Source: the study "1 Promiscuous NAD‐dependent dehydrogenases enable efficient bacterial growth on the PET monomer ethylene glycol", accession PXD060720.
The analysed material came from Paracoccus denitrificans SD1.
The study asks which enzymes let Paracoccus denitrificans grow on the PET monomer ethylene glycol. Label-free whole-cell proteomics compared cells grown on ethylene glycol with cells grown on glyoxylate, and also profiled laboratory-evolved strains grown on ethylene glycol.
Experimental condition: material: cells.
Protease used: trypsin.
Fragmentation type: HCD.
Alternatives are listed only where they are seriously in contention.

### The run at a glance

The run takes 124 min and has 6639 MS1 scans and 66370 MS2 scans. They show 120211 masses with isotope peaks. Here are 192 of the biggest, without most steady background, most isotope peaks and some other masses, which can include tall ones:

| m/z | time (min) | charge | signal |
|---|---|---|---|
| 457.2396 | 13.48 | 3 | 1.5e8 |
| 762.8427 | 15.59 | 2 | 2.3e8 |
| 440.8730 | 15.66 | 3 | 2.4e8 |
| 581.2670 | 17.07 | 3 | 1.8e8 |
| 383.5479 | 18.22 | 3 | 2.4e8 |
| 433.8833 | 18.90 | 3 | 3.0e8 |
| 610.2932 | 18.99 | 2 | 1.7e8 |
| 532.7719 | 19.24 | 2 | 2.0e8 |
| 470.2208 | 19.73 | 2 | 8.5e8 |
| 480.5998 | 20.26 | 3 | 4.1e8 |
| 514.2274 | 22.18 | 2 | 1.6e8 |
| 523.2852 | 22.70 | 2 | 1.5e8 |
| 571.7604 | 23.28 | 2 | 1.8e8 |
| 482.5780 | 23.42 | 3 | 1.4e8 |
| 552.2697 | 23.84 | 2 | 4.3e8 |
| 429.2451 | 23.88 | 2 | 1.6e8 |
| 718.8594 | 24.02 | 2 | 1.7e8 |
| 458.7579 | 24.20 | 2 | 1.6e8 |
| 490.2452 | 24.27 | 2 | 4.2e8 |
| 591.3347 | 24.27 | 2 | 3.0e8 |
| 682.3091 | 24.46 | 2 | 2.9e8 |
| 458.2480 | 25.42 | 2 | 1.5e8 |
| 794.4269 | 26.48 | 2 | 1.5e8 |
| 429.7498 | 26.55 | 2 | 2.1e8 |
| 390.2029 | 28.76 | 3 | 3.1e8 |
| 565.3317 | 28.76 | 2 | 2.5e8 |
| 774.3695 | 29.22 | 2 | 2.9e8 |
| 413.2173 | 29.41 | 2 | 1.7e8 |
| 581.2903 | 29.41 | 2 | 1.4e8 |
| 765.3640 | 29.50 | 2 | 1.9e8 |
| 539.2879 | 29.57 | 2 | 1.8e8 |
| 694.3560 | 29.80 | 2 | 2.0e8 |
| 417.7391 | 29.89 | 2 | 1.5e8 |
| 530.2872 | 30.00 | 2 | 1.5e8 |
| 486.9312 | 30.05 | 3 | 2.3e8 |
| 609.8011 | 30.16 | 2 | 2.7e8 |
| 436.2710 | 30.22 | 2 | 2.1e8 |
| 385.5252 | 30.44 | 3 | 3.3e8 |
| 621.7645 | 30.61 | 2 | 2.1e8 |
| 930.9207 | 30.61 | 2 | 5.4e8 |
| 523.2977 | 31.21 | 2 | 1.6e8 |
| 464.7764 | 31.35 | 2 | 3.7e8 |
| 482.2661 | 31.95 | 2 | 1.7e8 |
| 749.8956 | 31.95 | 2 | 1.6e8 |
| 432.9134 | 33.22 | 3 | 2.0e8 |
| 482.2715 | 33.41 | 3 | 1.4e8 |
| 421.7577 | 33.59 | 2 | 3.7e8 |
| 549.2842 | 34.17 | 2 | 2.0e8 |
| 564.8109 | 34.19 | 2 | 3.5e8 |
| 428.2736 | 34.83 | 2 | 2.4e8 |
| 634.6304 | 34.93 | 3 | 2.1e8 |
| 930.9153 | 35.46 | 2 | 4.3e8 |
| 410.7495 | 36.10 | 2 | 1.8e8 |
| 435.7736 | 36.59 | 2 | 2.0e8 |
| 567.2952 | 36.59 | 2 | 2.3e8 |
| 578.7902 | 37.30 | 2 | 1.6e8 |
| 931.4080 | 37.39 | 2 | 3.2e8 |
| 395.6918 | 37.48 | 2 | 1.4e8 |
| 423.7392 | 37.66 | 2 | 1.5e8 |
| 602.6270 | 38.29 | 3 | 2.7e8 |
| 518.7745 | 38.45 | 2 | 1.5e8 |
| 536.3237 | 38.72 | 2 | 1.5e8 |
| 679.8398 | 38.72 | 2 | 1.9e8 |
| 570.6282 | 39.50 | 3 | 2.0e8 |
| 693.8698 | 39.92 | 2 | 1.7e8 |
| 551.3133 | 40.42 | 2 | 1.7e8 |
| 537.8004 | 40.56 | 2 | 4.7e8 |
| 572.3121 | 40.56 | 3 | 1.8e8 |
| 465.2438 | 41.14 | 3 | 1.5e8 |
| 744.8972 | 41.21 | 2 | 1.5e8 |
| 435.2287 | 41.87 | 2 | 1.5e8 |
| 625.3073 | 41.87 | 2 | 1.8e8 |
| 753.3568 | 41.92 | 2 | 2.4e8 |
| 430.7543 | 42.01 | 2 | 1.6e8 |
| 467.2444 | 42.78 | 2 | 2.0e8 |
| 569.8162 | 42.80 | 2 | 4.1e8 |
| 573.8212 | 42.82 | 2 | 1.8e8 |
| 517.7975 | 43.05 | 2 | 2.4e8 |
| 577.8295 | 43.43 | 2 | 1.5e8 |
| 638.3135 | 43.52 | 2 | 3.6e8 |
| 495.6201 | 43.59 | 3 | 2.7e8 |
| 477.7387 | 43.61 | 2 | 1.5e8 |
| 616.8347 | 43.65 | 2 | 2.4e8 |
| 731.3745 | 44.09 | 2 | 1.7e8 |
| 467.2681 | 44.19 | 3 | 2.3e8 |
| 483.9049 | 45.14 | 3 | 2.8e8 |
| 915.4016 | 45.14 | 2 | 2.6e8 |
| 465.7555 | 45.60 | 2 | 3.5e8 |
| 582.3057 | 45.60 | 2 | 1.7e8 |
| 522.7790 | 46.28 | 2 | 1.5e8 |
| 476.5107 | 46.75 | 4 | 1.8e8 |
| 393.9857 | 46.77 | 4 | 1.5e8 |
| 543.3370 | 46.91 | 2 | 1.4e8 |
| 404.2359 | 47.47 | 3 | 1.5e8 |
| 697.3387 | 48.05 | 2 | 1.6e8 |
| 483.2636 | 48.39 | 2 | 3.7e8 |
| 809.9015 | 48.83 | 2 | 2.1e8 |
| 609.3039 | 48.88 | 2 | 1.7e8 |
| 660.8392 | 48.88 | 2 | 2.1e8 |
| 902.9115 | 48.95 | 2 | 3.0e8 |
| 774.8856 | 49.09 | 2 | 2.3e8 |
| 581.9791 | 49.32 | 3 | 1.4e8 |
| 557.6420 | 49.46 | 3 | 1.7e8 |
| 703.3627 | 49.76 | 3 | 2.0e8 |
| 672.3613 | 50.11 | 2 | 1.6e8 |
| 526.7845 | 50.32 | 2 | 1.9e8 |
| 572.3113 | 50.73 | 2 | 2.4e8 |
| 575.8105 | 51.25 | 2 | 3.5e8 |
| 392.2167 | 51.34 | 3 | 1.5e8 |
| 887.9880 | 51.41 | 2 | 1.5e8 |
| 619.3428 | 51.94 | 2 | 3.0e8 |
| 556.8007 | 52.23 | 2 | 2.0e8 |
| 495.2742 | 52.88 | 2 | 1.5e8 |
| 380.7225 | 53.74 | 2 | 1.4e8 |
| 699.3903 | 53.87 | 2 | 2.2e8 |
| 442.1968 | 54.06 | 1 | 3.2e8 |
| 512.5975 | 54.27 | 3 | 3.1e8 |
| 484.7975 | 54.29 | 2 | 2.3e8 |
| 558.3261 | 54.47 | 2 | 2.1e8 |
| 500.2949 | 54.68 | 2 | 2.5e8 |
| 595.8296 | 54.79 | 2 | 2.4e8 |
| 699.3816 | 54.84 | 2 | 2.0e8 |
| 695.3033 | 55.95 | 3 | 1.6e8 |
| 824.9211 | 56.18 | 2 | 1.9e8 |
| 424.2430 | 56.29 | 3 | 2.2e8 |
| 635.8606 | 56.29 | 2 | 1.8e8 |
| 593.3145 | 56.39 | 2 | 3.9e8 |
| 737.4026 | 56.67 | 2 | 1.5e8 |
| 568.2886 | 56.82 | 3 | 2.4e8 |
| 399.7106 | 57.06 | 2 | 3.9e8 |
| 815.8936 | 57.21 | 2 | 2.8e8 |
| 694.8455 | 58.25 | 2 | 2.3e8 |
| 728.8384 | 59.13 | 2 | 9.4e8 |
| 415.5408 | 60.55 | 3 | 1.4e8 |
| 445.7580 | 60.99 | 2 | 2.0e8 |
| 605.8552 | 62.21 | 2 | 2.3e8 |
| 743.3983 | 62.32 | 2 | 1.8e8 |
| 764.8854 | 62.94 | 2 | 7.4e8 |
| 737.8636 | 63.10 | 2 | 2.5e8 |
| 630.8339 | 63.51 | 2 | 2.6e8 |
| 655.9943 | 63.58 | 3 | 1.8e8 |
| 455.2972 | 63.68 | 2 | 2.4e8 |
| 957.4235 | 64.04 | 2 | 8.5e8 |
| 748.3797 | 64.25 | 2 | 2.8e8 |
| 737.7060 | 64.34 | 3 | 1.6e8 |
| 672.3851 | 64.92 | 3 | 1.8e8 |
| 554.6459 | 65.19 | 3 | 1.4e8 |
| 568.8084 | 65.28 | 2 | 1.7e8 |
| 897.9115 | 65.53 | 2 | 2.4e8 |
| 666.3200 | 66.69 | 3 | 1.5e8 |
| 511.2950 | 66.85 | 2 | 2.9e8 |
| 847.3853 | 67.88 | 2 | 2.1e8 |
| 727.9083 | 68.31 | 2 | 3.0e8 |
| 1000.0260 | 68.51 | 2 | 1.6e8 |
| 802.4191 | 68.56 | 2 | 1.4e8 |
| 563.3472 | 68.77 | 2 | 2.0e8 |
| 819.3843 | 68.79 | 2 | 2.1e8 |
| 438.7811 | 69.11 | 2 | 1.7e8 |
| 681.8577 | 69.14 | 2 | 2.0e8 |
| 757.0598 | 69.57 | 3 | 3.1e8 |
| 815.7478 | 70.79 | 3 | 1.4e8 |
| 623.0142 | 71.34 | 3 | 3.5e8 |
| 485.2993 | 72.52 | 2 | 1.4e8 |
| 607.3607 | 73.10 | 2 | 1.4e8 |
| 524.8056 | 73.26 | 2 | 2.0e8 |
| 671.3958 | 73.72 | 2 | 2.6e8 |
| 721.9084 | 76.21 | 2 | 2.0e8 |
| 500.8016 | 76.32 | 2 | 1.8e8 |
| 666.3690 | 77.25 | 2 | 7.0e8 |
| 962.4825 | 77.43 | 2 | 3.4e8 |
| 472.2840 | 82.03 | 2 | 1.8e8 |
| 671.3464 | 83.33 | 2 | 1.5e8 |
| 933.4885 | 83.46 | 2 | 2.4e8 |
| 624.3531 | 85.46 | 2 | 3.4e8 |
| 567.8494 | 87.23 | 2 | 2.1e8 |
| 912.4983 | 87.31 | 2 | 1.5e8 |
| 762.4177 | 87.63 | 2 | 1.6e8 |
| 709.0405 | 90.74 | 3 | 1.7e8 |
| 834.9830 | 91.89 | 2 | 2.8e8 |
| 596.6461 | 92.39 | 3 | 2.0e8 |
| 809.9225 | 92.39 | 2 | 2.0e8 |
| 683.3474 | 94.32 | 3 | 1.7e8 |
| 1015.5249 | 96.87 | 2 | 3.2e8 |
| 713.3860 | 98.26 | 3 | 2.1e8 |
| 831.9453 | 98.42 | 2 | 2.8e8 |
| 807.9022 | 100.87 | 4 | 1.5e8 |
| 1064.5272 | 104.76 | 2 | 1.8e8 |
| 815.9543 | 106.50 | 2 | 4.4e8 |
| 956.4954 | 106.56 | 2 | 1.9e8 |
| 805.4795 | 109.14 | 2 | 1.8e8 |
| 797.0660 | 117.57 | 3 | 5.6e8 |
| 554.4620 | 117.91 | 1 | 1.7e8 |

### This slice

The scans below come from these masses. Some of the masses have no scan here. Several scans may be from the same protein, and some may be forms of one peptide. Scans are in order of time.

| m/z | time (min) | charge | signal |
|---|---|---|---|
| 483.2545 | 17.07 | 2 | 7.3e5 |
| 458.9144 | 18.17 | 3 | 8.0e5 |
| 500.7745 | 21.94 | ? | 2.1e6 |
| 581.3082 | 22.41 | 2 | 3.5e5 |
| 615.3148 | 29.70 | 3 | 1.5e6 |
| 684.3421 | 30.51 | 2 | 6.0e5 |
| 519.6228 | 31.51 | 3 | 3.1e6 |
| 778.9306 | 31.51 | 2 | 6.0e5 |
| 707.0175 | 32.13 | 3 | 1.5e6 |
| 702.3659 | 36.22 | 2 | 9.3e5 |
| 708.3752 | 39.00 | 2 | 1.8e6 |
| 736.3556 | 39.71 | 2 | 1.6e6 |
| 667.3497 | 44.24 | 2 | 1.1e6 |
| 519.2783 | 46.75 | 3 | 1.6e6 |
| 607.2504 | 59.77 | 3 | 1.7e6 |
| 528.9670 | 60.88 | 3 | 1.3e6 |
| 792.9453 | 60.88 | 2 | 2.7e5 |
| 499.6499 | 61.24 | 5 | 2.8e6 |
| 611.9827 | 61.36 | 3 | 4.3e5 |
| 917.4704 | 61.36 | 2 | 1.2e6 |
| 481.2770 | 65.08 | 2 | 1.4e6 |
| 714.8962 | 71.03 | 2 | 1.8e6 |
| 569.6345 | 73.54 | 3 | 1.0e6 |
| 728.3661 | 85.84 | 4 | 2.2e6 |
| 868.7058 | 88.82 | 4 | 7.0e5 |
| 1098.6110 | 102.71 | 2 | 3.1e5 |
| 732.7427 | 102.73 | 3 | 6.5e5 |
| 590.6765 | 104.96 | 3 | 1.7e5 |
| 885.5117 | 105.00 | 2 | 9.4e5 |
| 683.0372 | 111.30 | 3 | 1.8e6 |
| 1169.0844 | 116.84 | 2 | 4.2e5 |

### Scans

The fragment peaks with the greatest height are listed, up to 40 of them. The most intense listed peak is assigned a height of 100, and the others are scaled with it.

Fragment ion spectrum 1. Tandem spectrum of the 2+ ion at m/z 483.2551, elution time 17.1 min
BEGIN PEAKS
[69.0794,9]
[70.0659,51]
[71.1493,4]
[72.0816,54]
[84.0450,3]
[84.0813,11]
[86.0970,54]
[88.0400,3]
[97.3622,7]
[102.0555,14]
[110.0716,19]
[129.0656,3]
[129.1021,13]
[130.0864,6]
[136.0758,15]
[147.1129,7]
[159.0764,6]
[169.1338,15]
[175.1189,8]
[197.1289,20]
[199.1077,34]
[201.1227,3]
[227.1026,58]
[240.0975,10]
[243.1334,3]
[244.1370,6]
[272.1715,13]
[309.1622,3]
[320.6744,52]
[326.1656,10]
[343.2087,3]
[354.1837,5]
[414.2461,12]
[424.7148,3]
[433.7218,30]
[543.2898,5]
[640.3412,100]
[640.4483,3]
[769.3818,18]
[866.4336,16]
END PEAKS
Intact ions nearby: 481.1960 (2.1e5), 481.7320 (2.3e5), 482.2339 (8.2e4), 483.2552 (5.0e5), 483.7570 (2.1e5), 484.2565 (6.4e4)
Possible sequences:
1. VPEPEAAPR - 99%
Protein: DEAD/DEAH box helicase domain protein (Pden_4366, A1BA86)
Interpreted peaks:
| m/z | ion |
|---|---|
| 70.07 | P immonium |
| 72.08 | V immonium |
| 84.05 | E-H2O immonium |
| 102.06 | E immonium |
| 169.13 | a(2) |
| 175.12 | y(1) |
| 197.13 | b(2) |
| 199.11 | int(PE-CO) |
| 227.10 | int(PE) |
| 272.17 | y(2) |
| 320.67 | y(6)++ |
| 343.21 | y(3) |
| 414.25 | y(4) |
| 424.71 | y(8)-H2O++ |
| 433.72 | y(8)++ |
| 543.29 | y(5) |
| 640.34 | y(6) |
| 769.38 | y(7) |
| 866.43 | y(8) |

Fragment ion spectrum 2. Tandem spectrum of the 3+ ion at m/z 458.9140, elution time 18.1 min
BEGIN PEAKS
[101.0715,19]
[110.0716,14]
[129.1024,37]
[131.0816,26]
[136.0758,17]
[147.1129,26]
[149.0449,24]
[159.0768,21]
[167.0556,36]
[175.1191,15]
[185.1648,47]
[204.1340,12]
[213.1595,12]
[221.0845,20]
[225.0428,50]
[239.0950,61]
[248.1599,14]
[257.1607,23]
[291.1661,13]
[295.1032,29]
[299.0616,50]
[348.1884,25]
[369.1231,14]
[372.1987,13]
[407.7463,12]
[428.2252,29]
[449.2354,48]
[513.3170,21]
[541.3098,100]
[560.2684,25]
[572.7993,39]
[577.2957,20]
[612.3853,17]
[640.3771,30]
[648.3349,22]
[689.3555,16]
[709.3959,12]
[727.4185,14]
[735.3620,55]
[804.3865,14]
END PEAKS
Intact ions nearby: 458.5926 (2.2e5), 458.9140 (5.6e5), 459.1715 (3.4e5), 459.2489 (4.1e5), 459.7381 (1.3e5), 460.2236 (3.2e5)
Possible sequences:
1. GRDVLVSAQTGSGK - 99%
Protein: DEAD/DEAH box helicase domain protein (Pden_4366, A1BA86)
Interpreted peaks:
| m/z | ion |
|---|---|
| 101.07 | Q immonium |
| 129.10 | y(1)-H2O |
| 131.08 | int(SA-CO) |
| 147.11 | y(1) |
| 159.08 | int(SA) |
| 185.16 | int(VL-CO) |
| 204.13 | y(2) |
| 213.16 | int(VL) |
| 291.17 | y(3) |
| 348.19 | y(4) |
| 428.23 | b(4) |
| 449.24 | y(5) |
| 513.32 | a(5) |
| 541.31 | b(5) |
| 560.27 | y(6)-NH3 |
| 572.80 | y(12)-NH3++ |
| 577.30 | y(6) |
| 612.39 | a(6) |
| 640.38 | b(6) |
| 648.33 | y(7) |
| 709.40 | b(7)-H2O |
| 735.36 | y(8) |

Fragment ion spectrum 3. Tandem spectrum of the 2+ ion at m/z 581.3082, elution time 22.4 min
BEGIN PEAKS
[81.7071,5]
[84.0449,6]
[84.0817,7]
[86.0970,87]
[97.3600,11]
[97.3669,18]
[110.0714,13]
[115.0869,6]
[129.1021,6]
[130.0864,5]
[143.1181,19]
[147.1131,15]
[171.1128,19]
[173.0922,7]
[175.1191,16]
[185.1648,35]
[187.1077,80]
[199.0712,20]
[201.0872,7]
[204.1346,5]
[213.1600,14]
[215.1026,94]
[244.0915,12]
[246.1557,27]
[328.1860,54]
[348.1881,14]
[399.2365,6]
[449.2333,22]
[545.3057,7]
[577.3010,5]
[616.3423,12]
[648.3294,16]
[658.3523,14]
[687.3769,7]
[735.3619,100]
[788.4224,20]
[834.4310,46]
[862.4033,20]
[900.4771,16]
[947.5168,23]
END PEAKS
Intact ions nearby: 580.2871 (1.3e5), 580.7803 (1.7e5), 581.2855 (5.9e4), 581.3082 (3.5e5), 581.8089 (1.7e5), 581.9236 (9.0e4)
Relative to scan 2, this peptide measures about 213.12 Da lighter. The peaks in common include scan 2's y(1), y(2), y(4), y(5), y(6), y(7) and y(8). Shifted by that mass: that scan's b(4) to 215.10 (b(2) here), b(5) to 328.19 (b(3) here).
Possible sequences:
1. DVLVSAQTGSGK - 99%
Protein: DEAD/DEAH box helicase domain protein (Pden_4366, A1BA86)
Interpreted peaks:
| m/z | ion |
|---|---|
| 84.04 | Q-NH3 immonium |
| 84.08 | K-NH3 immonium |
| 86.10 | L/I immonium |
| 129.10 | y(1)-H2O |
| 130.09 | y(1)-NH3 |
| 147.11 | y(1) |
| 185.16 | int(VL-CO) |
| 187.11 | a(2) |
| 204.13 | y(2) |
| 213.16 | int(VL) |
| 215.10 | b(2) |
| 328.19 | b(3) |
| 348.19 | y(4) |
| 449.23 | y(5) |
| 577.30 | y(6) |
| 648.33 | y(7) |
| 735.36 | y(8) |
| 834.43 | y(9) |
| 947.52 | y(10) |
Probable second peptide in the scan: GDAETAAALDAR, 2+, precursor 580.78. Ions: y(1) 175.12, b(3) 244.09, y(2) 246.16, y(5) 545.31, y(6) 616.34, y(7) 687.38, y(8) 788.42

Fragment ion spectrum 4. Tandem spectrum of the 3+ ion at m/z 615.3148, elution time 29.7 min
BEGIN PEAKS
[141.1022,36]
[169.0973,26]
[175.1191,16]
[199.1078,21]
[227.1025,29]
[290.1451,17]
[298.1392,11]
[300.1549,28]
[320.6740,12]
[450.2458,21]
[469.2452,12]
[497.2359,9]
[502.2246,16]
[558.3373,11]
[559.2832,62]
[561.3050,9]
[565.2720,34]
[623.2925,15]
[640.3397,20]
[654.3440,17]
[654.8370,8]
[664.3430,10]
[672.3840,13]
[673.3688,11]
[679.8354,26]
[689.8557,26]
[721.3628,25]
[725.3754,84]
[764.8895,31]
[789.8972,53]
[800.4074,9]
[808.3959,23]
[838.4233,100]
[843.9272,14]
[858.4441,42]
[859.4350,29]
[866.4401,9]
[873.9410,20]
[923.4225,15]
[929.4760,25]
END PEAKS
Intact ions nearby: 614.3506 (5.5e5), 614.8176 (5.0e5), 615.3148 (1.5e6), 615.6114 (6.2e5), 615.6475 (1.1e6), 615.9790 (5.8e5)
Against scan 1, the neutral mass is about 878.43 Da heavier. Shared peaks include that scan's y(1), y(6), y(6)++ and y(8).
Possible sequences:
1. PAPEAAADRVPEPEAAPR - 99%
Protein: DEAD/DEAH box helicase domain protein (Pden_4366, A1BA86)
Interpreted peaks:
| m/z | ion |
|---|---|
| 141.10 | a(2) |
| 169.10 | b(2) |
| 175.12 | y(1) |
| 199.11 | int(PE-CO) |
| 227.10 | int(PE) |
| 298.14 | int(APE) |
| 320.67 | y(6)++ |
| 559.28 | y(16)+++ |
| 561.31 | y(10)++ |
| 640.34 | y(6) |
| 654.34 | y(12)++ |
| 689.86 | y(13)++ |
| 725.38 | y(14)++ |
| 789.90 | y(15)++ |
| 838.42 | y(16)++ |
| 866.44 | y(8) |
| 873.94 | y(17)++ |

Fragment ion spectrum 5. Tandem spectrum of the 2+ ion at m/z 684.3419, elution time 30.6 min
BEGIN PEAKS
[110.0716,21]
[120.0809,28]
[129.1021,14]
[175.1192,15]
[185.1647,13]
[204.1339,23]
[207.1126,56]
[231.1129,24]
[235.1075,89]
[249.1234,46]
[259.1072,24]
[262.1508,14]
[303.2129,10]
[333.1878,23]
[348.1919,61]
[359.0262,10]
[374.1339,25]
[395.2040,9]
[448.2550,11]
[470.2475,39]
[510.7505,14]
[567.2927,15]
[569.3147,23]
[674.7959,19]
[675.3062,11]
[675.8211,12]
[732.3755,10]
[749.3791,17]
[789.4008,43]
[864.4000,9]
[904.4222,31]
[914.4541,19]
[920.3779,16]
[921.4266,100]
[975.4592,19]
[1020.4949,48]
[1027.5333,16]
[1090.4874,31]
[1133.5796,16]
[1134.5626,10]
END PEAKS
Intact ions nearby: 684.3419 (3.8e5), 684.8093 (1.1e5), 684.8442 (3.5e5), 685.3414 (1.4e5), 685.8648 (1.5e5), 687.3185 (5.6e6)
Possible sequences:
1. SFLVGDTETDRK - 99%
Protein: phosphoglycolate phosphatase (Pden_0617, A1AZN5)
Interpreted peaks:
| m/z | ion |
|---|---|
| 120.08 | F immonium |
| 129.10 | y(1)-H2O |
| 207.11 | a(2) |
| 235.11 | b(2) |
| 303.21 | y(2) |
| 348.19 | b(3) |
| 510.75 | y(9)++ |
| 567.29 | y(10)++ |
| 749.38 | y(6) |
| 864.40 | y(7) |
| 921.43 | y(8) |
| 1020.49 | y(9) |
| 1133.58 | y(10) |

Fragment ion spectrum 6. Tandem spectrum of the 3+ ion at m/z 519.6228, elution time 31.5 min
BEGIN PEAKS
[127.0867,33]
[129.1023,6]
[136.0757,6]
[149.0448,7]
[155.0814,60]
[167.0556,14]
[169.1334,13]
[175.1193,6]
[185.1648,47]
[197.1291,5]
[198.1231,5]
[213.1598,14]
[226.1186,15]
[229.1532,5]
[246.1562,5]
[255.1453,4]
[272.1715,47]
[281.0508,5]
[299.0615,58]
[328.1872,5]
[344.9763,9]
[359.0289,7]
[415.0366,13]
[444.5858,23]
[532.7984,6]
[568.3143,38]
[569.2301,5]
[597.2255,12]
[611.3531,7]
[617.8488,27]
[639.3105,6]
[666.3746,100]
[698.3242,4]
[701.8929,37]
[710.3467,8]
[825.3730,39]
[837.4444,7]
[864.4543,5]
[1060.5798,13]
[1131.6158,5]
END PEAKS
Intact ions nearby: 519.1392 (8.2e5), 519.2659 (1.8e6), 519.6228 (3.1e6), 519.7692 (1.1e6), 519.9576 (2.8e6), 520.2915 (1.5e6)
Possible sequences:
1. GPAPVAARPEPLEPR - 99%
Protein: DEAD/DEAH box helicase domain protein (Pden_4366, A1BA86)
Interpreted peaks:
| m/z | ion |
|---|---|
| 127.09 | a(2) |
| 155.08 | b(2) |
| 169.13 | int(PV-CO) |
| 175.12 | y(1) |
| 197.13 | int(PV) |
| 198.12 | a(3) |
| 226.12 | b(3) |
| 255.15 | y(2)-NH3 |
| 272.17 | y(2) |
| 444.59 | y(12)+++ |
| 532.80 | y(9)++ |
| 568.31 | y(10)++ |
| 611.35 | y(5) |
| 617.85 | y(11)++ |
| 666.37 | y(12)++ |
| 701.89 | y(13)++ |
| 837.44 | y(7) |

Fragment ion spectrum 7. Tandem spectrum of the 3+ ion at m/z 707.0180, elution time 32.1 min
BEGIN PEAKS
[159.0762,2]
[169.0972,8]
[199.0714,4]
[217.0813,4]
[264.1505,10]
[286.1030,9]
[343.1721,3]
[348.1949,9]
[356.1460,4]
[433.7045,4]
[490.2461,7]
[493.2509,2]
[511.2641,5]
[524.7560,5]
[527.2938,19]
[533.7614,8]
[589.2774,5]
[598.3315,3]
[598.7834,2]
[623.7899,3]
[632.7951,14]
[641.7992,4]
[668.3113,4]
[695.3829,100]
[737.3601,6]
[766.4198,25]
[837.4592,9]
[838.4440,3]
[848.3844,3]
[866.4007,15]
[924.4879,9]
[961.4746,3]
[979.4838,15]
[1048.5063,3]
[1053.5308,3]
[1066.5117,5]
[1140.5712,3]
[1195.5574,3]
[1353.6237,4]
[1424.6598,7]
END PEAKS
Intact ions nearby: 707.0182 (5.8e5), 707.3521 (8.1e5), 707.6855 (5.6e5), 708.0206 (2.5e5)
Possible sequences:
1. EGRPAPEELSESAAPAPSAPR - 99%
Protein: DEAD/DEAH box helicase domain protein (Pden_4366, A1BA86)
Interpreted peaks:
| m/z | ion |
|---|---|
| 159.08 | a(2) |
| 169.10 | int(PA) |
| 199.07 | int(SE-H2O) |
| 217.08 | int(SE) |
| 264.15 | y(5)++ |
| 343.17 | b(3) |
| 348.19 | y(7)++ |
| 356.15 | int(PEE) |
| 433.70 | b(8)++ |
| 490.25 | b(9)++ |
| 493.25 | b(5)-H2O |
| 511.26 | b(5) |
| 524.76 | b(10)-H2O++ |
| 527.29 | y(5) |
| 533.76 | b(10)++ |
| 589.28 | b(11)-H2O++ |
| 598.33 | y(6) |
| 632.80 | b(12)-H2O++ |
| 641.80 | b(12)++ |
| 668.31 | b(13)-H2O++ |
| 695.38 | y(7) |
| 737.36 | b(7) |
| 766.42 | y(8) |
| 837.46 | y(9) |
| 848.38 | b(8)-H2O |
| 866.40 | b(8) |
| 924.49 | y(10) |
| 961.47 | b(9)-H2O |
| 979.48 | b(9) |
| 1048.51 | b(10)-H2O |
| 1053.53 | y(11) |
| 1066.51 | b(10) |
| 1140.57 | y(12) |
| 1195.56 | b(11) |
| 1353.62 | b(13) |
| 1424.66 | b(14) |

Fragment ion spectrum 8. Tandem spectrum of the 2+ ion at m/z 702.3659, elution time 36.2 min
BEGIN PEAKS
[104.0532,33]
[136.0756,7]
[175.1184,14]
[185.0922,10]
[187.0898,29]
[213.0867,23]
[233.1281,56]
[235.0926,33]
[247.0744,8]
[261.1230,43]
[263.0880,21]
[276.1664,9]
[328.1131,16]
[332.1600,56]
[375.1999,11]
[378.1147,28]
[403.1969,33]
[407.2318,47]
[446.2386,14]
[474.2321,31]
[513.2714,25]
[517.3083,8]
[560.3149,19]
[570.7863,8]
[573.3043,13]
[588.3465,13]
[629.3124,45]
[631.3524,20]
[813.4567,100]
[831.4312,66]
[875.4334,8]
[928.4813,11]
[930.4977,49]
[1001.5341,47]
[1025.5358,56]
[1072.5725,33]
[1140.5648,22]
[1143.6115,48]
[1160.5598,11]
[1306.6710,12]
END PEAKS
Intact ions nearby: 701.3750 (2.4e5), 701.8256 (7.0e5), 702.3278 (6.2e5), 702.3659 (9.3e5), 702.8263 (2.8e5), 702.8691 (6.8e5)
Possible sequences:
1. PYAAAVEAAGGTVAR - 99%
Protein: phosphoglycolate phosphatase (Pden_0617, A1AZN5)
Interpreted peaks:
| m/z | ion |
|---|---|
| 136.08 | Y immonium |
| 175.12 | y(1) |
| 233.13 | a(2) |
| 261.12 | b(2) |
| 332.16 | b(3) |
| 375.20 | a(4) |
| 403.20 | b(4) |
| 446.24 | a(5) |
| 474.23 | b(5) |
| 560.31 | y(6) |
| 573.30 | b(6) |
| 631.35 | y(7) |
| 831.43 | y(9) |
| 930.50 | y(10) |
| 1001.53 | y(11) |
| 1072.57 | y(12) |
| 1140.56 | b(13)-H2O |
| 1143.61 | y(13) |
| 1306.67 | y(14) |

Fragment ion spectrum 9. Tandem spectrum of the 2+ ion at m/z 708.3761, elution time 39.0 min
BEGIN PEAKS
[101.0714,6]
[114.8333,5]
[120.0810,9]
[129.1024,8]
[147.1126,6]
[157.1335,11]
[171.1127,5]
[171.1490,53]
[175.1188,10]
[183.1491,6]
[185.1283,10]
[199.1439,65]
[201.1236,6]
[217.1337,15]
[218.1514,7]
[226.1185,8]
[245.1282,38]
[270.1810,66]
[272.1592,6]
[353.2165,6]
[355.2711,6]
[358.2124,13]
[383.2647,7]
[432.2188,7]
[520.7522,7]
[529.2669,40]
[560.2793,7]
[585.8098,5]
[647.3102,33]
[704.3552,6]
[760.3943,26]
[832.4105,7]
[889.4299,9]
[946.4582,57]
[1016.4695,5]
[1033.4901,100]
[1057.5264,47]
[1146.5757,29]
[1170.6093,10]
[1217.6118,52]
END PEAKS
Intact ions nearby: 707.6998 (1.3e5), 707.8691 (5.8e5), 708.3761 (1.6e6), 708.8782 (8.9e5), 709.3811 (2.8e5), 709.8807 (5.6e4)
Possible sequences:
1. VVALSGELSQQER - 99%
Protein: DEAD/DEAH box helicase domain protein (Pden_4366, A1BA86)
Interpreted peaks:
| m/z | ion |
|---|---|
| 101.07 | Q immonium |
| 157.13 | int(AL-CO) |
| 171.11 | int(VA) |
| 171.15 | a(2) |
| 175.12 | y(1) |
| 185.13 | int(AL) |
| 199.14 | b(2) |
| 201.12 | int(LS) |
| 270.18 | b(3) |
| 272.16 | int(ALS) |
| 355.27 | a(4) |
| 383.26 | b(4) |
| 432.22 | y(3) |
| 560.28 | y(4) |
| 647.31 | y(5) |
| 760.39 | y(6) |
| 889.43 | y(7) |
| 946.46 | y(8) |
| 1016.47 | y(9)-NH3 |
| 1033.49 | y(9) |
| 1146.58 | y(10) |
| 1217.61 | y(11) |
Probable second peptide in the scan: FPLPQQSAEAQAK, 2+, precursor 707.87. Ions: y(1) 147.11, y(2) 218.15, b(2) 245.13, b(3) 358.21, y(7) 704.36, y(8) 832.41, y(10) 1057.53, y(11) 1170.61

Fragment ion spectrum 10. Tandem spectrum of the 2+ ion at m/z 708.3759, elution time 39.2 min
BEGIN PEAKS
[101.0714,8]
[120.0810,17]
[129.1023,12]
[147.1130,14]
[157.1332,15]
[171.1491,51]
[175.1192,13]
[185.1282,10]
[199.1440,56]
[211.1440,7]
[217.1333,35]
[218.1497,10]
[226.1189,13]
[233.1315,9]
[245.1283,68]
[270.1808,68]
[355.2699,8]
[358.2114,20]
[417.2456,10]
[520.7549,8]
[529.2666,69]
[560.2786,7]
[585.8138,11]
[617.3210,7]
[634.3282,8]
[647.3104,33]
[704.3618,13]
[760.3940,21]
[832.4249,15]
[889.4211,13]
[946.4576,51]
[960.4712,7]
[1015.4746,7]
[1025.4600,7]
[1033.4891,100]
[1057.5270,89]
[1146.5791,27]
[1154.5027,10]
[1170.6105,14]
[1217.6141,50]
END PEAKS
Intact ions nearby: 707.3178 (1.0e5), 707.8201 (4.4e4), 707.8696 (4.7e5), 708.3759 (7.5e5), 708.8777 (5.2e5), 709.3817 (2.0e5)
The same precursor as scan 9 and at about the same time. Shared peaks include scan 9's y(1), y(4), y(5), y(6), y(8), y(9), y(10) and y(11).
Possible sequences:
1. VVALSGELSQQER - 99%
Protein: DEAD/DEAH box helicase domain protein (Pden_4366, A1BA86)
Interpreted peaks:
| m/z | ion |
|---|---|
| 101.07 | Q immonium |
| 157.13 | int(AL-CO) |
| 171.15 | a(2) |
| 175.12 | y(1) |
| 185.13 | int(AL) |
| 199.14 | b(2) |
| 270.18 | b(3) |
| 560.28 | y(4) |
| 647.31 | y(5) |
| 760.39 | y(6) |
| 946.46 | y(8) |
| 1015.47 | y(9)-H2O |
| 1033.49 | y(9) |
| 1146.58 | y(10) |
| 1217.61 | y(11) |
Probable second peptide in the scan: FPLPQQSAEAQAK, 2+, precursor 707.87. Ions: y(1) 147.11, y(2) 218.15, b(2) 245.13, b(3) 358.21, y(4) 417.25, y(6) 617.32, y(7) 704.36, y(9) 960.47, y(10) 1057.53, y(11) 1170.61

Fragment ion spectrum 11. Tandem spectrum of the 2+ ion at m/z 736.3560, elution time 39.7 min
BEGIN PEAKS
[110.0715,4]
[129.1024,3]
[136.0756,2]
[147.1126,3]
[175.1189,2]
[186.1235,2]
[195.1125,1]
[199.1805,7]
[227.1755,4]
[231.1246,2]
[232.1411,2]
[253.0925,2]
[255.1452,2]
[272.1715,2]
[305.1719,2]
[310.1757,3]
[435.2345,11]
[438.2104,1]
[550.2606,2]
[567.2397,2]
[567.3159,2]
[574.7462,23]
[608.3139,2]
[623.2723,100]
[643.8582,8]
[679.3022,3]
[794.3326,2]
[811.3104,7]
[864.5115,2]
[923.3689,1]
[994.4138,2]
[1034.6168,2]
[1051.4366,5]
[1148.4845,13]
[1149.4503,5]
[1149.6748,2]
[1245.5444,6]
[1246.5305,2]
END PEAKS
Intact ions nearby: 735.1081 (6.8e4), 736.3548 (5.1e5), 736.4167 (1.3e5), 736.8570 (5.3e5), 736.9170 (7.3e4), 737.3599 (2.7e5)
Possible sequences:
1. LLPPGAEDEDYPR - 99%
Protein: phosphoglycolate phosphatase (Pden_0617, A1AZN5)
Interpreted peaks:
| m/z | ion |
|---|---|
| 136.08 | Y immonium |
| 175.12 | y(1) |
| 195.11 | int(PP) |
| 199.18 | a(2) |
| 227.18 | b(2) |
| 255.15 | y(2)-NH3 |
| 272.17 | y(2) |
| 435.23 | y(3) |
| 550.26 | y(4) |
| 567.24 | int(PPGAED) |
| 574.75 | y(10)++ |
| 623.27 | y(11)++ |
| 679.30 | y(5) |
| 794.33 | y(6) |
| 923.37 | y(7) |
| 994.41 | y(8) |
| 1051.44 | y(9) |
| 1148.48 | y(10) |
| 1245.54 | y(11) |

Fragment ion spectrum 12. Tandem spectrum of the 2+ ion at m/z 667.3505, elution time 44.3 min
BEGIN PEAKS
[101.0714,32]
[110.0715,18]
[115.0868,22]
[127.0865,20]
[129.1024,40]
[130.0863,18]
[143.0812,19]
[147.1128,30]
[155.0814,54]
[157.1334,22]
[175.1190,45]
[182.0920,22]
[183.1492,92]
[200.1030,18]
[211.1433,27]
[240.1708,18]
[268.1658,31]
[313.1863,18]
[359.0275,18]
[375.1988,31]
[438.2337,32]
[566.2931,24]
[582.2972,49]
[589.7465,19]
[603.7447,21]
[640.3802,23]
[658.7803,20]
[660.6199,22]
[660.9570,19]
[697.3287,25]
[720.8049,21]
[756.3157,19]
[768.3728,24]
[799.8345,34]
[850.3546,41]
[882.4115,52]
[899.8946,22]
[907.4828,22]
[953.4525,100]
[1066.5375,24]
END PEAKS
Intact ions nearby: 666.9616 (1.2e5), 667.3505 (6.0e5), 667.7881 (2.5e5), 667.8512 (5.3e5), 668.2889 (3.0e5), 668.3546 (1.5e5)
Possible sequences:
1. IGPIANAMQYQK - 99%
Protein: Betaine-aldehyde dehydrogenase (Pden_4941, A1BBV7)
Interpreted peaks:
| m/z | ion |
|---|---|
| 101.07 | Q immonium |
| 129.10 | y(1)-H2O |
| 130.09 | y(1)-NH3 |
| 147.11 | y(1) |
| 240.17 | a(3) |
| 268.17 | b(3) |
| 438.23 | y(3) |
| 566.29 | y(4) |
| 582.30 | y(10)++ |
| 697.33 | y(5) |
| 768.37 | y(6) |
| 882.41 | y(7) |
| 953.45 | y(8) |
| 1066.54 | y(9) |

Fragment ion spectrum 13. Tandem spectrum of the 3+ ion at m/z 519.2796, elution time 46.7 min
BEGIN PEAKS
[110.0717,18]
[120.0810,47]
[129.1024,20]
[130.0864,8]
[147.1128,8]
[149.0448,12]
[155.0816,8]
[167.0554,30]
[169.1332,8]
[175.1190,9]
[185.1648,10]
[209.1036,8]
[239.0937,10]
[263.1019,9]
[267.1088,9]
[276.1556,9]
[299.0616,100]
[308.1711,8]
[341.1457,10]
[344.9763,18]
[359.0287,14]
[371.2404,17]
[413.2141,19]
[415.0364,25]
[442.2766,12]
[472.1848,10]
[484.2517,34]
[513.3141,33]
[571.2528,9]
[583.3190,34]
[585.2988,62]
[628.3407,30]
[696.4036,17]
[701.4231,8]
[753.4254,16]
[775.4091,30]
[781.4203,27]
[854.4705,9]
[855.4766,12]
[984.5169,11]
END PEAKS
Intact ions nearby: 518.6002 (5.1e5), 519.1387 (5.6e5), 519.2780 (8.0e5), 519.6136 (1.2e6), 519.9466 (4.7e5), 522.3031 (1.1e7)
Possible sequences:
1. RIEGEPVFDAAPVR - 99%
Protein: DEAD/DEAH box helicase domain protein (Pden_4366, A1BA86)
Interpreted peaks:
| m/z | ion |
|---|---|
| 120.08 | F immonium |
| 175.12 | y(1) |
| 371.24 | y(3) |
| 442.28 | y(4) |
| 513.31 | y(5) |
| 585.30 | b(5) |
| 628.34 | y(6) |
| 753.43 | a(7) |
| 775.41 | y(7) |
| 781.42 | b(7) |

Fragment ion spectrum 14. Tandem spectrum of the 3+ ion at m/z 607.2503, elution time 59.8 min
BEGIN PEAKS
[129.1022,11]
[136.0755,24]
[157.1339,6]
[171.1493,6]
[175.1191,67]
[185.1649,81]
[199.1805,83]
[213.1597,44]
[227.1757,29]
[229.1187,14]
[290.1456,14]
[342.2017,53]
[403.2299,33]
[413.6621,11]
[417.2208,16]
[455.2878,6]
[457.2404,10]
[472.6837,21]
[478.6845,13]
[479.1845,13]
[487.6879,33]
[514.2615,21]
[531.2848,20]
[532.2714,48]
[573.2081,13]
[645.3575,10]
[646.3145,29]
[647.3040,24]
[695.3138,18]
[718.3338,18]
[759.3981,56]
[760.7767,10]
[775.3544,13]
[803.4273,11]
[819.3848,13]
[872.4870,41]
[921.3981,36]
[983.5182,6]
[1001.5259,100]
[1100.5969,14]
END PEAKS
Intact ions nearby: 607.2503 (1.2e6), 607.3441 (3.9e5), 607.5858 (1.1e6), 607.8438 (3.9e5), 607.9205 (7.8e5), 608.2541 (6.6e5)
Possible sequences: no reliable match

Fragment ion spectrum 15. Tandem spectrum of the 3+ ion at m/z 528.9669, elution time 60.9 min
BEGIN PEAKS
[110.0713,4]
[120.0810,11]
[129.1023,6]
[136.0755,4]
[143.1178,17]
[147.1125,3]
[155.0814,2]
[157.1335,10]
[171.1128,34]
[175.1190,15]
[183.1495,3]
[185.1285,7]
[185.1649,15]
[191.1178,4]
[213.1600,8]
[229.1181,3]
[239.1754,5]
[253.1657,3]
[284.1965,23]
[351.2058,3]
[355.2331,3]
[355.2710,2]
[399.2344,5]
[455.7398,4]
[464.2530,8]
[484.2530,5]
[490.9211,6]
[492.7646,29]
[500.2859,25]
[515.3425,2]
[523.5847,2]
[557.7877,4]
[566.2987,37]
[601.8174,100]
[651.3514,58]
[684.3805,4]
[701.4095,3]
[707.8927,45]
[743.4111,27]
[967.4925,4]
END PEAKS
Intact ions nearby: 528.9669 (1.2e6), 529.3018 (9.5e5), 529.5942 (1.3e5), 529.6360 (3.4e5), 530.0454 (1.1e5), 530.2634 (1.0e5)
Possible sequences:
1. VALVAFGPEGEALRR - 99%
Protein: phosphoglycolate phosphatase (Pden_0617, A1AZN5)
Interpreted peaks:
| m/z | ion |
|---|---|
| 120.08 | F immonium |
| 143.12 | a(2) |
| 155.08 | int(GP) |
| 157.13 | int(AL-CO) |
| 171.11 | b(2) |
| 175.12 | y(1) |
| 185.13 | int(AL) |
| 185.16 | int(LV-CO) |
| 213.16 | int(LV) |
| 284.20 | b(3) |
| 351.21 | y(6)++ |
| 355.23 | int(ALVA) |
| 455.74 | y(8)-NH3++ |
| 464.25 | y(8)++ |
| 484.25 | y(9)-NH3++ |
| 492.76 | y(9)++ |
| 515.34 | y(4) |
| 557.79 | y(10)-NH3++ |
| 566.30 | y(10)++ |
| 601.82 | y(11)++ |
| 651.35 | y(12)++ |
| 684.38 | y(6)-NH3 |
| 701.41 | y(6) |
| 707.89 | y(13)++ |
| 743.41 | y(14)++ |
| 967.49 | y(9)-NH3 |

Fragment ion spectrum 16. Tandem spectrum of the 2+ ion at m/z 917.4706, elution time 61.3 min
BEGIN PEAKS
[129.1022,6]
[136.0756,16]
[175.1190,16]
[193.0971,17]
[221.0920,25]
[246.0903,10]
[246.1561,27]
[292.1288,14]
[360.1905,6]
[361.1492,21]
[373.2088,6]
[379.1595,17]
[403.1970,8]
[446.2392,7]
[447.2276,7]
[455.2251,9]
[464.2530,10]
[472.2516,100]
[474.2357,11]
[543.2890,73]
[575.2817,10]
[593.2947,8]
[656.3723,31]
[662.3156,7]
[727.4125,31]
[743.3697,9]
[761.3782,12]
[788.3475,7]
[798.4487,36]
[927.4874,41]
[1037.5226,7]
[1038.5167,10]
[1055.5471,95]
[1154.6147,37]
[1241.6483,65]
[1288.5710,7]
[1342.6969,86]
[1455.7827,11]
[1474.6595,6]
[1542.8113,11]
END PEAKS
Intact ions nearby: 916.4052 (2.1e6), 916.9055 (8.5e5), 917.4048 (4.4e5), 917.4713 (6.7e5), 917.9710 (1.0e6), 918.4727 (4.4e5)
Possible sequences:
1. GYASLTSVQEAALAPEAR - 99%
Protein: DEAD/DEAH box helicase domain protein (Pden_4366, A1BA86)
Interpreted peaks:
| m/z | ion |
|---|---|
| 136.08 | Y immonium |
| 175.12 | y(1) |
| 193.10 | a(2) |
| 221.09 | b(2) |
| 246.16 | y(2) |
| 292.13 | b(3) |
| 361.15 | b(4)-H2O |
| 373.21 | int(ASLT) |
| 379.16 | b(4) |
| 455.23 | y(4)-NH3 |
| 464.25 | y(9)++ |
| 472.25 | y(4) |
| 474.24 | b(5)-H2O |
| 543.29 | y(5) |
| 575.28 | b(6)-H2O |
| 593.29 | b(6) |
| 656.37 | y(6) |
| 662.32 | b(7)-H2O |
| 727.41 | y(7) |
| 761.38 | b(8)-H2O |
| 798.45 | y(8) |
| 927.49 | y(9) |
| 1038.52 | y(10)-NH3 |
| 1055.55 | y(10) |
| 1154.61 | y(11) |
| 1241.65 | y(12) |
| 1342.70 | y(13) |
| 1455.78 | y(14) |
| 1542.81 | y(15) |

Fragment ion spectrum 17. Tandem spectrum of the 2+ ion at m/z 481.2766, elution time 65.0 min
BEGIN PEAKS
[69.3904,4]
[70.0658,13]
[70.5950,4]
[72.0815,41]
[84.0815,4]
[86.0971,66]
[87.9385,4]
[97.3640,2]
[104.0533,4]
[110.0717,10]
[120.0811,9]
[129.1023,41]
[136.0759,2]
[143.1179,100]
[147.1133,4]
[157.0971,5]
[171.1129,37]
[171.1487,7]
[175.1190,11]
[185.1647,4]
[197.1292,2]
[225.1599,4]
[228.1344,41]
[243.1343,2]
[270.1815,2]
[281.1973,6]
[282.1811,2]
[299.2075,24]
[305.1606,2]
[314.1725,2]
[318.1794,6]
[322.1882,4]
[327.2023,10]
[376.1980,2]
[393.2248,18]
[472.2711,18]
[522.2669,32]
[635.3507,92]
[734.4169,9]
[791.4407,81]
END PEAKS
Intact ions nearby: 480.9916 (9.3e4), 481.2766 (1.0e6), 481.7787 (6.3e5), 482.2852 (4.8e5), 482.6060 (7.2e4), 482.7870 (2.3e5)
Possible sequences:
1. GLGVIEAFR - 99%
Protein: Transcriptional regulator, IclR family (Pden_5019, A1BC35)
Interpreted peaks:
| m/z | ion |
|---|---|
| 72.08 | V immonium |
| 86.10 | L/I immonium |
| 120.08 | F immonium |
| 129.10 | int(GV-CO) |
| 143.12 | a(2) |
| 157.10 | int(GV) |
| 171.11 | b(2) |
| 175.12 | y(1) |
| 228.13 | b(3) |
| 243.13 | int(IE) |
| 270.18 | int(LGV) |
| 299.21 | a(4) |
| 305.16 | y(2)-NH3 |
| 314.17 | int(IEA) |
| 318.18 | y(5)++ |
| 322.19 | y(2) |
| 327.20 | b(4) |
| 376.20 | y(3)-NH3 |
| 393.22 | y(3) |
| 472.27 | prec-H2O++ |
| 522.27 | y(4) |
| 635.35 | y(5) |
| 734.42 | y(6) |
| 791.44 | y(7) |

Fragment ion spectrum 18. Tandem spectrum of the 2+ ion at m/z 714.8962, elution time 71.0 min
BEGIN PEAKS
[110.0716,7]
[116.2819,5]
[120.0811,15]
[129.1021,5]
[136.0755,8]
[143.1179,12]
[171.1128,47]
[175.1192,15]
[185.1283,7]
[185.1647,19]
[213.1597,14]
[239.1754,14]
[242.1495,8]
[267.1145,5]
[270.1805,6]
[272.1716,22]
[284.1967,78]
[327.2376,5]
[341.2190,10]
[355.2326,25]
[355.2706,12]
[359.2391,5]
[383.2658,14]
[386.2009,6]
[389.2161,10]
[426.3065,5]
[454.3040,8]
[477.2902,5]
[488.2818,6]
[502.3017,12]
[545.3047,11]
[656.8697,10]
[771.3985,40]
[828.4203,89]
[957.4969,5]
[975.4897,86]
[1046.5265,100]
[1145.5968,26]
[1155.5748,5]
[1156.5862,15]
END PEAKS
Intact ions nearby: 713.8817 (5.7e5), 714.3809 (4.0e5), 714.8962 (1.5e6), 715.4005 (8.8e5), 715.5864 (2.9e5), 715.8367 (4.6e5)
Compared with scan 15, this peptide measures about 156.10 Da lighter. Recurring here: that scan's b(2), b(3) and y(1). Shifted by that mass, divided by the ion's charge: scan 15's y(4) to 359.24 (y(3) here), y(6) to 545.30 (y(5) here), y(8)++ to 386.20 (y(7)++ here).
Possible sequences:
1. VALVAFGPEGEALR - 99%
Protein: phosphoglycolate phosphatase (Pden_0617, A1AZN5)
Interpreted peaks:
| m/z | ion |
|---|---|
| 120.08 | F immonium |
| 143.12 | a(2) |
| 171.11 | b(2) |
| 175.12 | y(1) |
| 185.13 | int(AL) |
| 185.16 | int(LV-CO) |
| 213.16 | int(LV) |
| 284.20 | b(3) |
| 355.23 | int(ALVA) |
| 355.27 | a(4) |
| 359.24 | y(3) |
| 383.27 | b(4) |
| 386.20 | y(7)++ |
| 426.31 | a(5) |
| 454.30 | b(5) |
| 488.28 | y(4) |
| 545.30 | y(5) |
| 771.40 | y(7) |
| 828.42 | y(8) |
| 975.49 | y(9) |
| 1046.53 | y(10) |
| 1145.60 | y(11) |

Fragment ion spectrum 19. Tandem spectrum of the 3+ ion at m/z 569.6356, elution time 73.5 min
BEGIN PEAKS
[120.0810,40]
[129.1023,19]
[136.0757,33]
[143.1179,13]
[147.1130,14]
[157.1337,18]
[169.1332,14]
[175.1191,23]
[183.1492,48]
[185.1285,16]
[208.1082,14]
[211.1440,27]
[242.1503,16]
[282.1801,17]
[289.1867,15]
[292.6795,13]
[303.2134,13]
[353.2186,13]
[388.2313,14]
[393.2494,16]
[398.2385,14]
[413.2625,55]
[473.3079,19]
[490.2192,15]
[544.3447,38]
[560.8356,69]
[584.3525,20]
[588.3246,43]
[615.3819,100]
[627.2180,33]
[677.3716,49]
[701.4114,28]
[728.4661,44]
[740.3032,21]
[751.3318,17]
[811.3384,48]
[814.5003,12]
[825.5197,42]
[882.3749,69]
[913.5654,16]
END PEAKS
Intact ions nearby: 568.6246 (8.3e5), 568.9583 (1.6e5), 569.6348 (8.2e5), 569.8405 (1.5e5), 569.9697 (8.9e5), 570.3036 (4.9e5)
Possible sequences:
1. MNEHDIAAPLAAALAAK - 99%
Protein: DEAD/DEAH box helicase domain protein (Pden_4366, A1BA86)
Interpreted peaks:
| m/z | ion |
|---|---|
| 129.10 | y(1)-H2O |
| 147.11 | y(1) |
| 157.13 | int(IA-CO) |
| 183.15 | int(PL-CO) |
| 185.13 | int(IA) |
| 211.14 | int(PL) |
| 282.18 | int(APL) |
| 289.19 | y(3) |
| 353.22 | int(IAAP) |
| 413.26 | y(9)++ |
| 473.31 | y(5) |
| 490.22 | b(9)++ |
| 544.34 | y(6) |
| 615.38 | y(7) |
| 627.22 | b(5) |
| 728.47 | y(8) |
| 740.30 | b(6) |
| 811.34 | b(7) |
| 825.52 | y(9) |
| 882.37 | b(8) |

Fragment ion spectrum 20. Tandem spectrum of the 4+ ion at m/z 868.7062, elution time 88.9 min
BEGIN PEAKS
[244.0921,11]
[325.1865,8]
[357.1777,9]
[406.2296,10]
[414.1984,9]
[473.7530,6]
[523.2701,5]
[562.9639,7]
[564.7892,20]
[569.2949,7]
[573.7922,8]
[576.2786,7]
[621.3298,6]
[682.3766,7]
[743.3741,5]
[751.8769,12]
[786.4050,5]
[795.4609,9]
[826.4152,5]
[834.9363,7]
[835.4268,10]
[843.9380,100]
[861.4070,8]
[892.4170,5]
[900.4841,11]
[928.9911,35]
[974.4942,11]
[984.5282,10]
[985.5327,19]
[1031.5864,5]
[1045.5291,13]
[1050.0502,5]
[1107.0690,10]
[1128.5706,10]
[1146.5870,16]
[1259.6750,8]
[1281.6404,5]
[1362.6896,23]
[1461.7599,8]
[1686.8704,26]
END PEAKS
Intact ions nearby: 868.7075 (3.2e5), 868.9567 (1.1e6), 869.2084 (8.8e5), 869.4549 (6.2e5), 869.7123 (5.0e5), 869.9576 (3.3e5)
Possible sequences:
1. FGENKPSTIATLNELGLPQVSEDHVLLYGTTK - 99%
Protein: 5'-nucleotidase, lipoprotein e(P4) family (Pden_2771, A1B5R1)
Interpreted peaks:
| m/z | ion |
|---|---|
| 244.09 | int(EN) |
| 325.19 | int(PQV) |
| 357.18 | int(LNE) |
| 406.23 | y(4) |
| 414.20 | int(NELG) |
| 523.27 | b(10)++ |
| 562.96 | y(15)+++ |
| 564.79 | b(11)-H2O++ |
| 569.29 | y(5) |
| 573.79 | b(11)++ |
| 576.28 | b(5) |
| 621.33 | b(12)-H2O++ |
| 682.38 | y(6) |
| 751.88 | b(14)++ |
| 786.41 | y(14)-H2O++ |
| 795.46 | y(7) |
| 834.94 | y(15)-H2O++ |
| 835.43 | y(15)-NH3++ |
| 843.94 | y(15)++ |
| 861.41 | b(8) |
| 900.48 | y(16)++ |
| 928.99 | y(17)++ |
| 974.49 | b(9) |
| 985.53 | y(18)++ |
| 1031.59 | y(9) |
| 1045.53 | b(10) |
| 1050.05 | y(19)++ |
| 1107.07 | y(20)++ |
| 1128.57 | b(11)-H2O |
| 1146.59 | b(11) |
| 1259.68 | b(12) |
| 1362.69 | y(12) |
| 1461.76 | y(13) |
| 1686.87 | y(15) |

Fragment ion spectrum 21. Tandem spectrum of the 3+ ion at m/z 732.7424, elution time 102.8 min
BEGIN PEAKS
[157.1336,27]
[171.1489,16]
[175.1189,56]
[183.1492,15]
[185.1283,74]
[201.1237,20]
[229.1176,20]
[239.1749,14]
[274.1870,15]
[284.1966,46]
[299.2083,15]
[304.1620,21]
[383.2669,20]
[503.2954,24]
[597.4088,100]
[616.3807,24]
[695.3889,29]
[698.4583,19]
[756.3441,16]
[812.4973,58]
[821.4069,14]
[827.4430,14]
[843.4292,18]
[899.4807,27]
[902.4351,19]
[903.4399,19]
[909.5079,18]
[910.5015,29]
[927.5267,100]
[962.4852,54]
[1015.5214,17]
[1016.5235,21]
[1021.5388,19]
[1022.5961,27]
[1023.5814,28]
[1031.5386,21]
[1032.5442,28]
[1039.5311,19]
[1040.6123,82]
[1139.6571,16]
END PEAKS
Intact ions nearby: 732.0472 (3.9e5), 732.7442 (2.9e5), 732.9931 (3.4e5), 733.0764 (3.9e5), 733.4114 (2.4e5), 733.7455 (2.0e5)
Possible sequences:
1. LAVVTDLDETVIDNTPLLVR - 99%
Protein: 5'-nucleotidase, lipoprotein e(P4) family (Pden_2771, A1B5R1)
Interpreted peaks:
| m/z | ion |
|---|---|
| 157.13 | a(2) |
| 175.12 | y(1) |
| 185.13 | b(2) |
| 201.12 | int(VT) |
| 229.12 | int(DL) |
| 274.19 | y(2) |
| 284.20 | b(3) |
| 299.21 | y(5)++ |
| 383.27 | b(4) |
| 597.41 | y(5) |
| 698.46 | y(6) |
| 812.50 | y(7) |
| 827.44 | b(8) |
| 909.51 | y(8)-H2O |
| 910.50 | y(8)-NH3 |
| 927.53 | y(8) |
| 1022.60 | y(9)-H2O |
| 1023.58 | y(9)-NH3 |
| 1039.53 | b(10)-H2O |
| 1040.61 | y(9) |

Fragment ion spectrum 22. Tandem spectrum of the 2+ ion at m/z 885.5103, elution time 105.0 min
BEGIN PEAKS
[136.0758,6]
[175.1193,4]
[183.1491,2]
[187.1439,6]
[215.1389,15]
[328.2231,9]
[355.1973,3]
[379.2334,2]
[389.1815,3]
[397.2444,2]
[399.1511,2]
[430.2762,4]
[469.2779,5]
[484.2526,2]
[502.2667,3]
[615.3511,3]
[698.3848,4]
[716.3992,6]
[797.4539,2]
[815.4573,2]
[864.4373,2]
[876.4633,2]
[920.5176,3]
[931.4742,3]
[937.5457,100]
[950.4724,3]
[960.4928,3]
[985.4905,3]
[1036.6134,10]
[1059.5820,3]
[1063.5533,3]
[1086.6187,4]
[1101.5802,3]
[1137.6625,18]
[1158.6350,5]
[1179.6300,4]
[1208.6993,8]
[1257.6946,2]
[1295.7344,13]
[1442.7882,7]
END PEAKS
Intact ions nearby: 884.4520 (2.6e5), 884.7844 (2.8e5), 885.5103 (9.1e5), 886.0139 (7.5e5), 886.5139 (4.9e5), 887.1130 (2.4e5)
Possible sequences:
1. TLLFSATVPPAIEALAR - 99%
Protein: DEAD/DEAH box helicase domain protein (Pden_4366, A1BA86)
Interpreted peaks:
| m/z | ion |
|---|---|
| 175.12 | y(1) |
| 187.14 | a(2) |
| 215.14 | b(2) |
| 328.22 | b(3) |
| 379.23 | int(PPAI) |
| 430.28 | y(4) |
| 469.28 | y(9)++ |
| 615.35 | b(6)-H2O |
| 716.40 | b(7)-H2O |
| 920.52 | y(9)-NH3 |
| 937.55 | y(9) |
| 1036.61 | y(10) |
| 1137.66 | y(11) |
| 1208.70 | y(12) |
| 1295.73 | y(13) |
| 1442.79 | y(14) |

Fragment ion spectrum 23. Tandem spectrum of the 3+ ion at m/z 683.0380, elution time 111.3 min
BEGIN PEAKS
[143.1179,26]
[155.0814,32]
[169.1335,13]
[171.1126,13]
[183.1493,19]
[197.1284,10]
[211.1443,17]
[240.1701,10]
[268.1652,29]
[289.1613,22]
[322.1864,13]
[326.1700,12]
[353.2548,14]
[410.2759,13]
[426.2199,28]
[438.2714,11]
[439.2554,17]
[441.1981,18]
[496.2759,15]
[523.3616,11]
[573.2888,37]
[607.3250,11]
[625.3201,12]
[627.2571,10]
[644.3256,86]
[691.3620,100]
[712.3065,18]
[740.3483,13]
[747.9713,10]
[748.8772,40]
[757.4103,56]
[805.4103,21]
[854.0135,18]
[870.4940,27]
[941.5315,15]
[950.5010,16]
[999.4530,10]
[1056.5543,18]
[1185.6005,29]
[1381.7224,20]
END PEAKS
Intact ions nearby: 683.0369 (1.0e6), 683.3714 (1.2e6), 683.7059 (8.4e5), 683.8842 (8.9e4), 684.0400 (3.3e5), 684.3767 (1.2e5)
Possible sequences:
1. GLGPLLDPVEDALIAFHGGR - 99%
Protein: phosphoglycolate phosphatase (Pden_0617, A1AZN5)
Interpreted peaks:
| m/z | ion |
|---|---|
| 143.12 | a(2) |
| 155.08 | int(GP) |
| 169.13 | int(PV-CO) |
| 171.11 | b(2) |
| 183.15 | int(PL-CO) |
| 197.13 | int(PV) |
| 211.14 | int(PL) |
| 268.17 | int(LGP) |
| 289.16 | y(3) |
| 326.17 | int(LDP) |
| 410.28 | a(5) |
| 426.22 | y(4) |
| 438.27 | b(5) |
| 439.26 | int(PLLD) |
| 441.20 | int(DPVE) |
| 573.29 | y(5) |
| 607.33 | y(17)+++ |
| 625.32 | int(PVEDAL) |
| 644.33 | y(6) |
| 691.36 | y(13)++ |
| 748.88 | y(14)++ |
| 757.41 | y(7) |
| 870.49 | y(8) |
| 941.53 | y(9) |
| 1056.55 | y(10) |
| 1185.60 | y(11) |
| 1381.72 | y(13) |

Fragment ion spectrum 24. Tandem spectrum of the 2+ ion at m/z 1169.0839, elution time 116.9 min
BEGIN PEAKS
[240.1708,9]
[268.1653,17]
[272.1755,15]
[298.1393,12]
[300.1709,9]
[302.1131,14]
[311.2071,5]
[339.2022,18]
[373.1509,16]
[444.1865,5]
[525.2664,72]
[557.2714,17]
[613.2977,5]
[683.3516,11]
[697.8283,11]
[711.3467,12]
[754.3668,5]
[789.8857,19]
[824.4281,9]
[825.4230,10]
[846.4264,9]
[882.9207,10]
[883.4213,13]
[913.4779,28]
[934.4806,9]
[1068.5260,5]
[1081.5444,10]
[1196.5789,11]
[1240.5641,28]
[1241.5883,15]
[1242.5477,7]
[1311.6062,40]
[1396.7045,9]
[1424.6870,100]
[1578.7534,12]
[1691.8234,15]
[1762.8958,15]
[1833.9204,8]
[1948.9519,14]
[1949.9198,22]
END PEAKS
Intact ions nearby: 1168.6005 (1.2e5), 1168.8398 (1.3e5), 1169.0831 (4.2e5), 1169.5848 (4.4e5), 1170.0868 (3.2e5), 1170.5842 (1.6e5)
Possible sequences:
1. LAPEAMLAHFDDLPGLAADWLA - 99%
Protein: phosphoglycolate phosphatase (Pden_0617, A1AZN5)
Interpreted peaks:
| m/z | ion |
|---|---|
| 268.17 | int(LPG) |
| 272.18 | int(WL-CO) |
| 298.14 | int(APE) |
| 300.17 | int(WL) |
| 302.11 | int(DW) |
| 339.20 | int(PGLA) |
| 373.15 | int(ADW) |
| 444.19 | int(AADW) |
| 525.27 | int(PGLAAD) |
| 557.27 | y(5)-H2O |
| 613.30 | b(6) |
| 789.89 | b(15)++ |
| 846.43 | b(16)++ |
| 913.48 | y(9) |
| 934.48 | b(9) |
| 1081.54 | b(10) |
| 1196.58 | b(11) |
| 1311.61 | b(12) |
| 1424.69 | b(13) |
| 1578.75 | b(15) |
| 1762.90 | b(17) |
| 1833.92 | b(18) |
| 1948.95 | b(19) |

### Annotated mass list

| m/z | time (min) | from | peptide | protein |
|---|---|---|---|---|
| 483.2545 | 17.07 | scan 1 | VPEPEAAPR | DEAD/DEAH box helicase domain protein (A1BA86) |
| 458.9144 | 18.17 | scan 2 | GRDVLVSAQTGSGK | DEAD/DEAH box helicase domain protein (A1BA86) |
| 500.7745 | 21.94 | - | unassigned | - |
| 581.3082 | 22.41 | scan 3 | DVLVSAQTGSGK | DEAD/DEAH box helicase domain protein (A1BA86) |
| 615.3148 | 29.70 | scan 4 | PAPEAAADRVPEPEAAPR | DEAD/DEAH box helicase domain protein (A1BA86) |
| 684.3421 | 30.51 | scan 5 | SFLVGDTETDRK | phosphoglycolate phosphatase (A1AZN5) |
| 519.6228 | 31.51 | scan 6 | GPAPVAARPEPLEPR | DEAD/DEAH box helicase domain protein (A1BA86) |
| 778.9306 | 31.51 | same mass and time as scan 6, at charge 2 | GPAPVAARPEPLEPR | DEAD/DEAH box helicase domain protein (A1BA86) |
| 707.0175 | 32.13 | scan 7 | EGRPAPEELSESAAPAPSAPR | DEAD/DEAH box helicase domain protein (A1BA86) |
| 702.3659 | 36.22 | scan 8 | PYAAAVEAAGGTVAR | phosphoglycolate phosphatase (A1AZN5) |
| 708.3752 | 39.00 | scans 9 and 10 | VVALSGELSQQER | DEAD/DEAH box helicase domain protein (A1BA86) |
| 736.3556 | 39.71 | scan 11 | LLPPGAEDEDYPR | phosphoglycolate phosphatase (A1AZN5) |
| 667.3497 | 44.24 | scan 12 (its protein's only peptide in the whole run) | IGPIANAMQYQK | Betaine-aldehyde dehydrogenase (A1BBV7) (rests on one peptide) |
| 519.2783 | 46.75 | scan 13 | RIEGEPVFDAAPVR | DEAD/DEAH box helicase domain protein (A1BA86) |
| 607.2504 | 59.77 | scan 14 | unassigned | - |
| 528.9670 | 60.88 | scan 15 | VALVAFGPEGEALRR | phosphoglycolate phosphatase (A1AZN5) |
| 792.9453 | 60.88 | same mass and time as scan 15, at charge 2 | VALVAFGPEGEALRR | phosphoglycolate phosphatase (A1AZN5) |
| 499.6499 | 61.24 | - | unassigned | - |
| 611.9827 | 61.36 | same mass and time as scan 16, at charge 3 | GYASLTSVQEAALAPEAR | DEAD/DEAH box helicase domain protein (A1BA86) |
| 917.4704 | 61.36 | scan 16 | GYASLTSVQEAALAPEAR | DEAD/DEAH box helicase domain protein (A1BA86) |
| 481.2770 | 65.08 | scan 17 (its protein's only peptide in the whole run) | GLGVIEAFR | Transcriptional regulator, IclR family (A1BC35) (rests on one peptide) |
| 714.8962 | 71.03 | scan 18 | VALVAFGPEGEALR | phosphoglycolate phosphatase (A1AZN5) |
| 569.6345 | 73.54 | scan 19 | MNEHDIAAPLAAALAAK | DEAD/DEAH box helicase domain protein (A1BA86) |
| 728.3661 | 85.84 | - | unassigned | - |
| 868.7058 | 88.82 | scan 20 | FGENKPSTIATLNELGLPQVSEDHVLLYGTTK | 5'-nucleotidase, lipoprotein e(P4) family (A1B5R1) |
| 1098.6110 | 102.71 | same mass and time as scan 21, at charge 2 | LAVVTDLDETVIDNTPLLVR | 5'-nucleotidase, lipoprotein e(P4) family (A1B5R1) |
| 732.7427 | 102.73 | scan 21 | LAVVTDLDETVIDNTPLLVR | 5'-nucleotidase, lipoprotein e(P4) family (A1B5R1) |
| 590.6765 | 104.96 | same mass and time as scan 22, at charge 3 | TLLFSATVPPAIEALAR | DEAD/DEAH box helicase domain protein (A1BA86) |
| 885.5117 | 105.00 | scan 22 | TLLFSATVPPAIEALAR | DEAD/DEAH box helicase domain protein (A1BA86) |
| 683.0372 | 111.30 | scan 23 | GLGPLLDPVEDALIAFHGGR | phosphoglycolate phosphatase (A1AZN5) |
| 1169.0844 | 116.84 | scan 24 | LAPEAMLAHFDDLPGLAADWLA | phosphoglycolate phosphatase (A1AZN5) |

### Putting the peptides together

- Scans 1, 2, 3, 4, 6, 7, 9, 10, 13, 16, 19 and 22: 11 peptides of DEAD/DEAH box helicase domain protein (Pden_4366, A1BA86). These scans cover residues 11-59, 190-206, 279-291, 433-453, 530-543, 550-564 and 587-604 of its 687 residues.
- Scans 5, 8, 11, 15, 18, 23 and 24: 7 peptides of phosphoglycolate phosphatase (Pden_0617, A1AZN5). These scans cover residues 32-51, 66-78, 153-179 and 188-224 of its 224 residues.
- Scans 20 and 21: 2 peptides of 5'-nucleotidase, lipoprotein e(P4) family (Pden_2771, A1B5R1). These scans cover residues 81-100 and 150-181 of its 258 residues.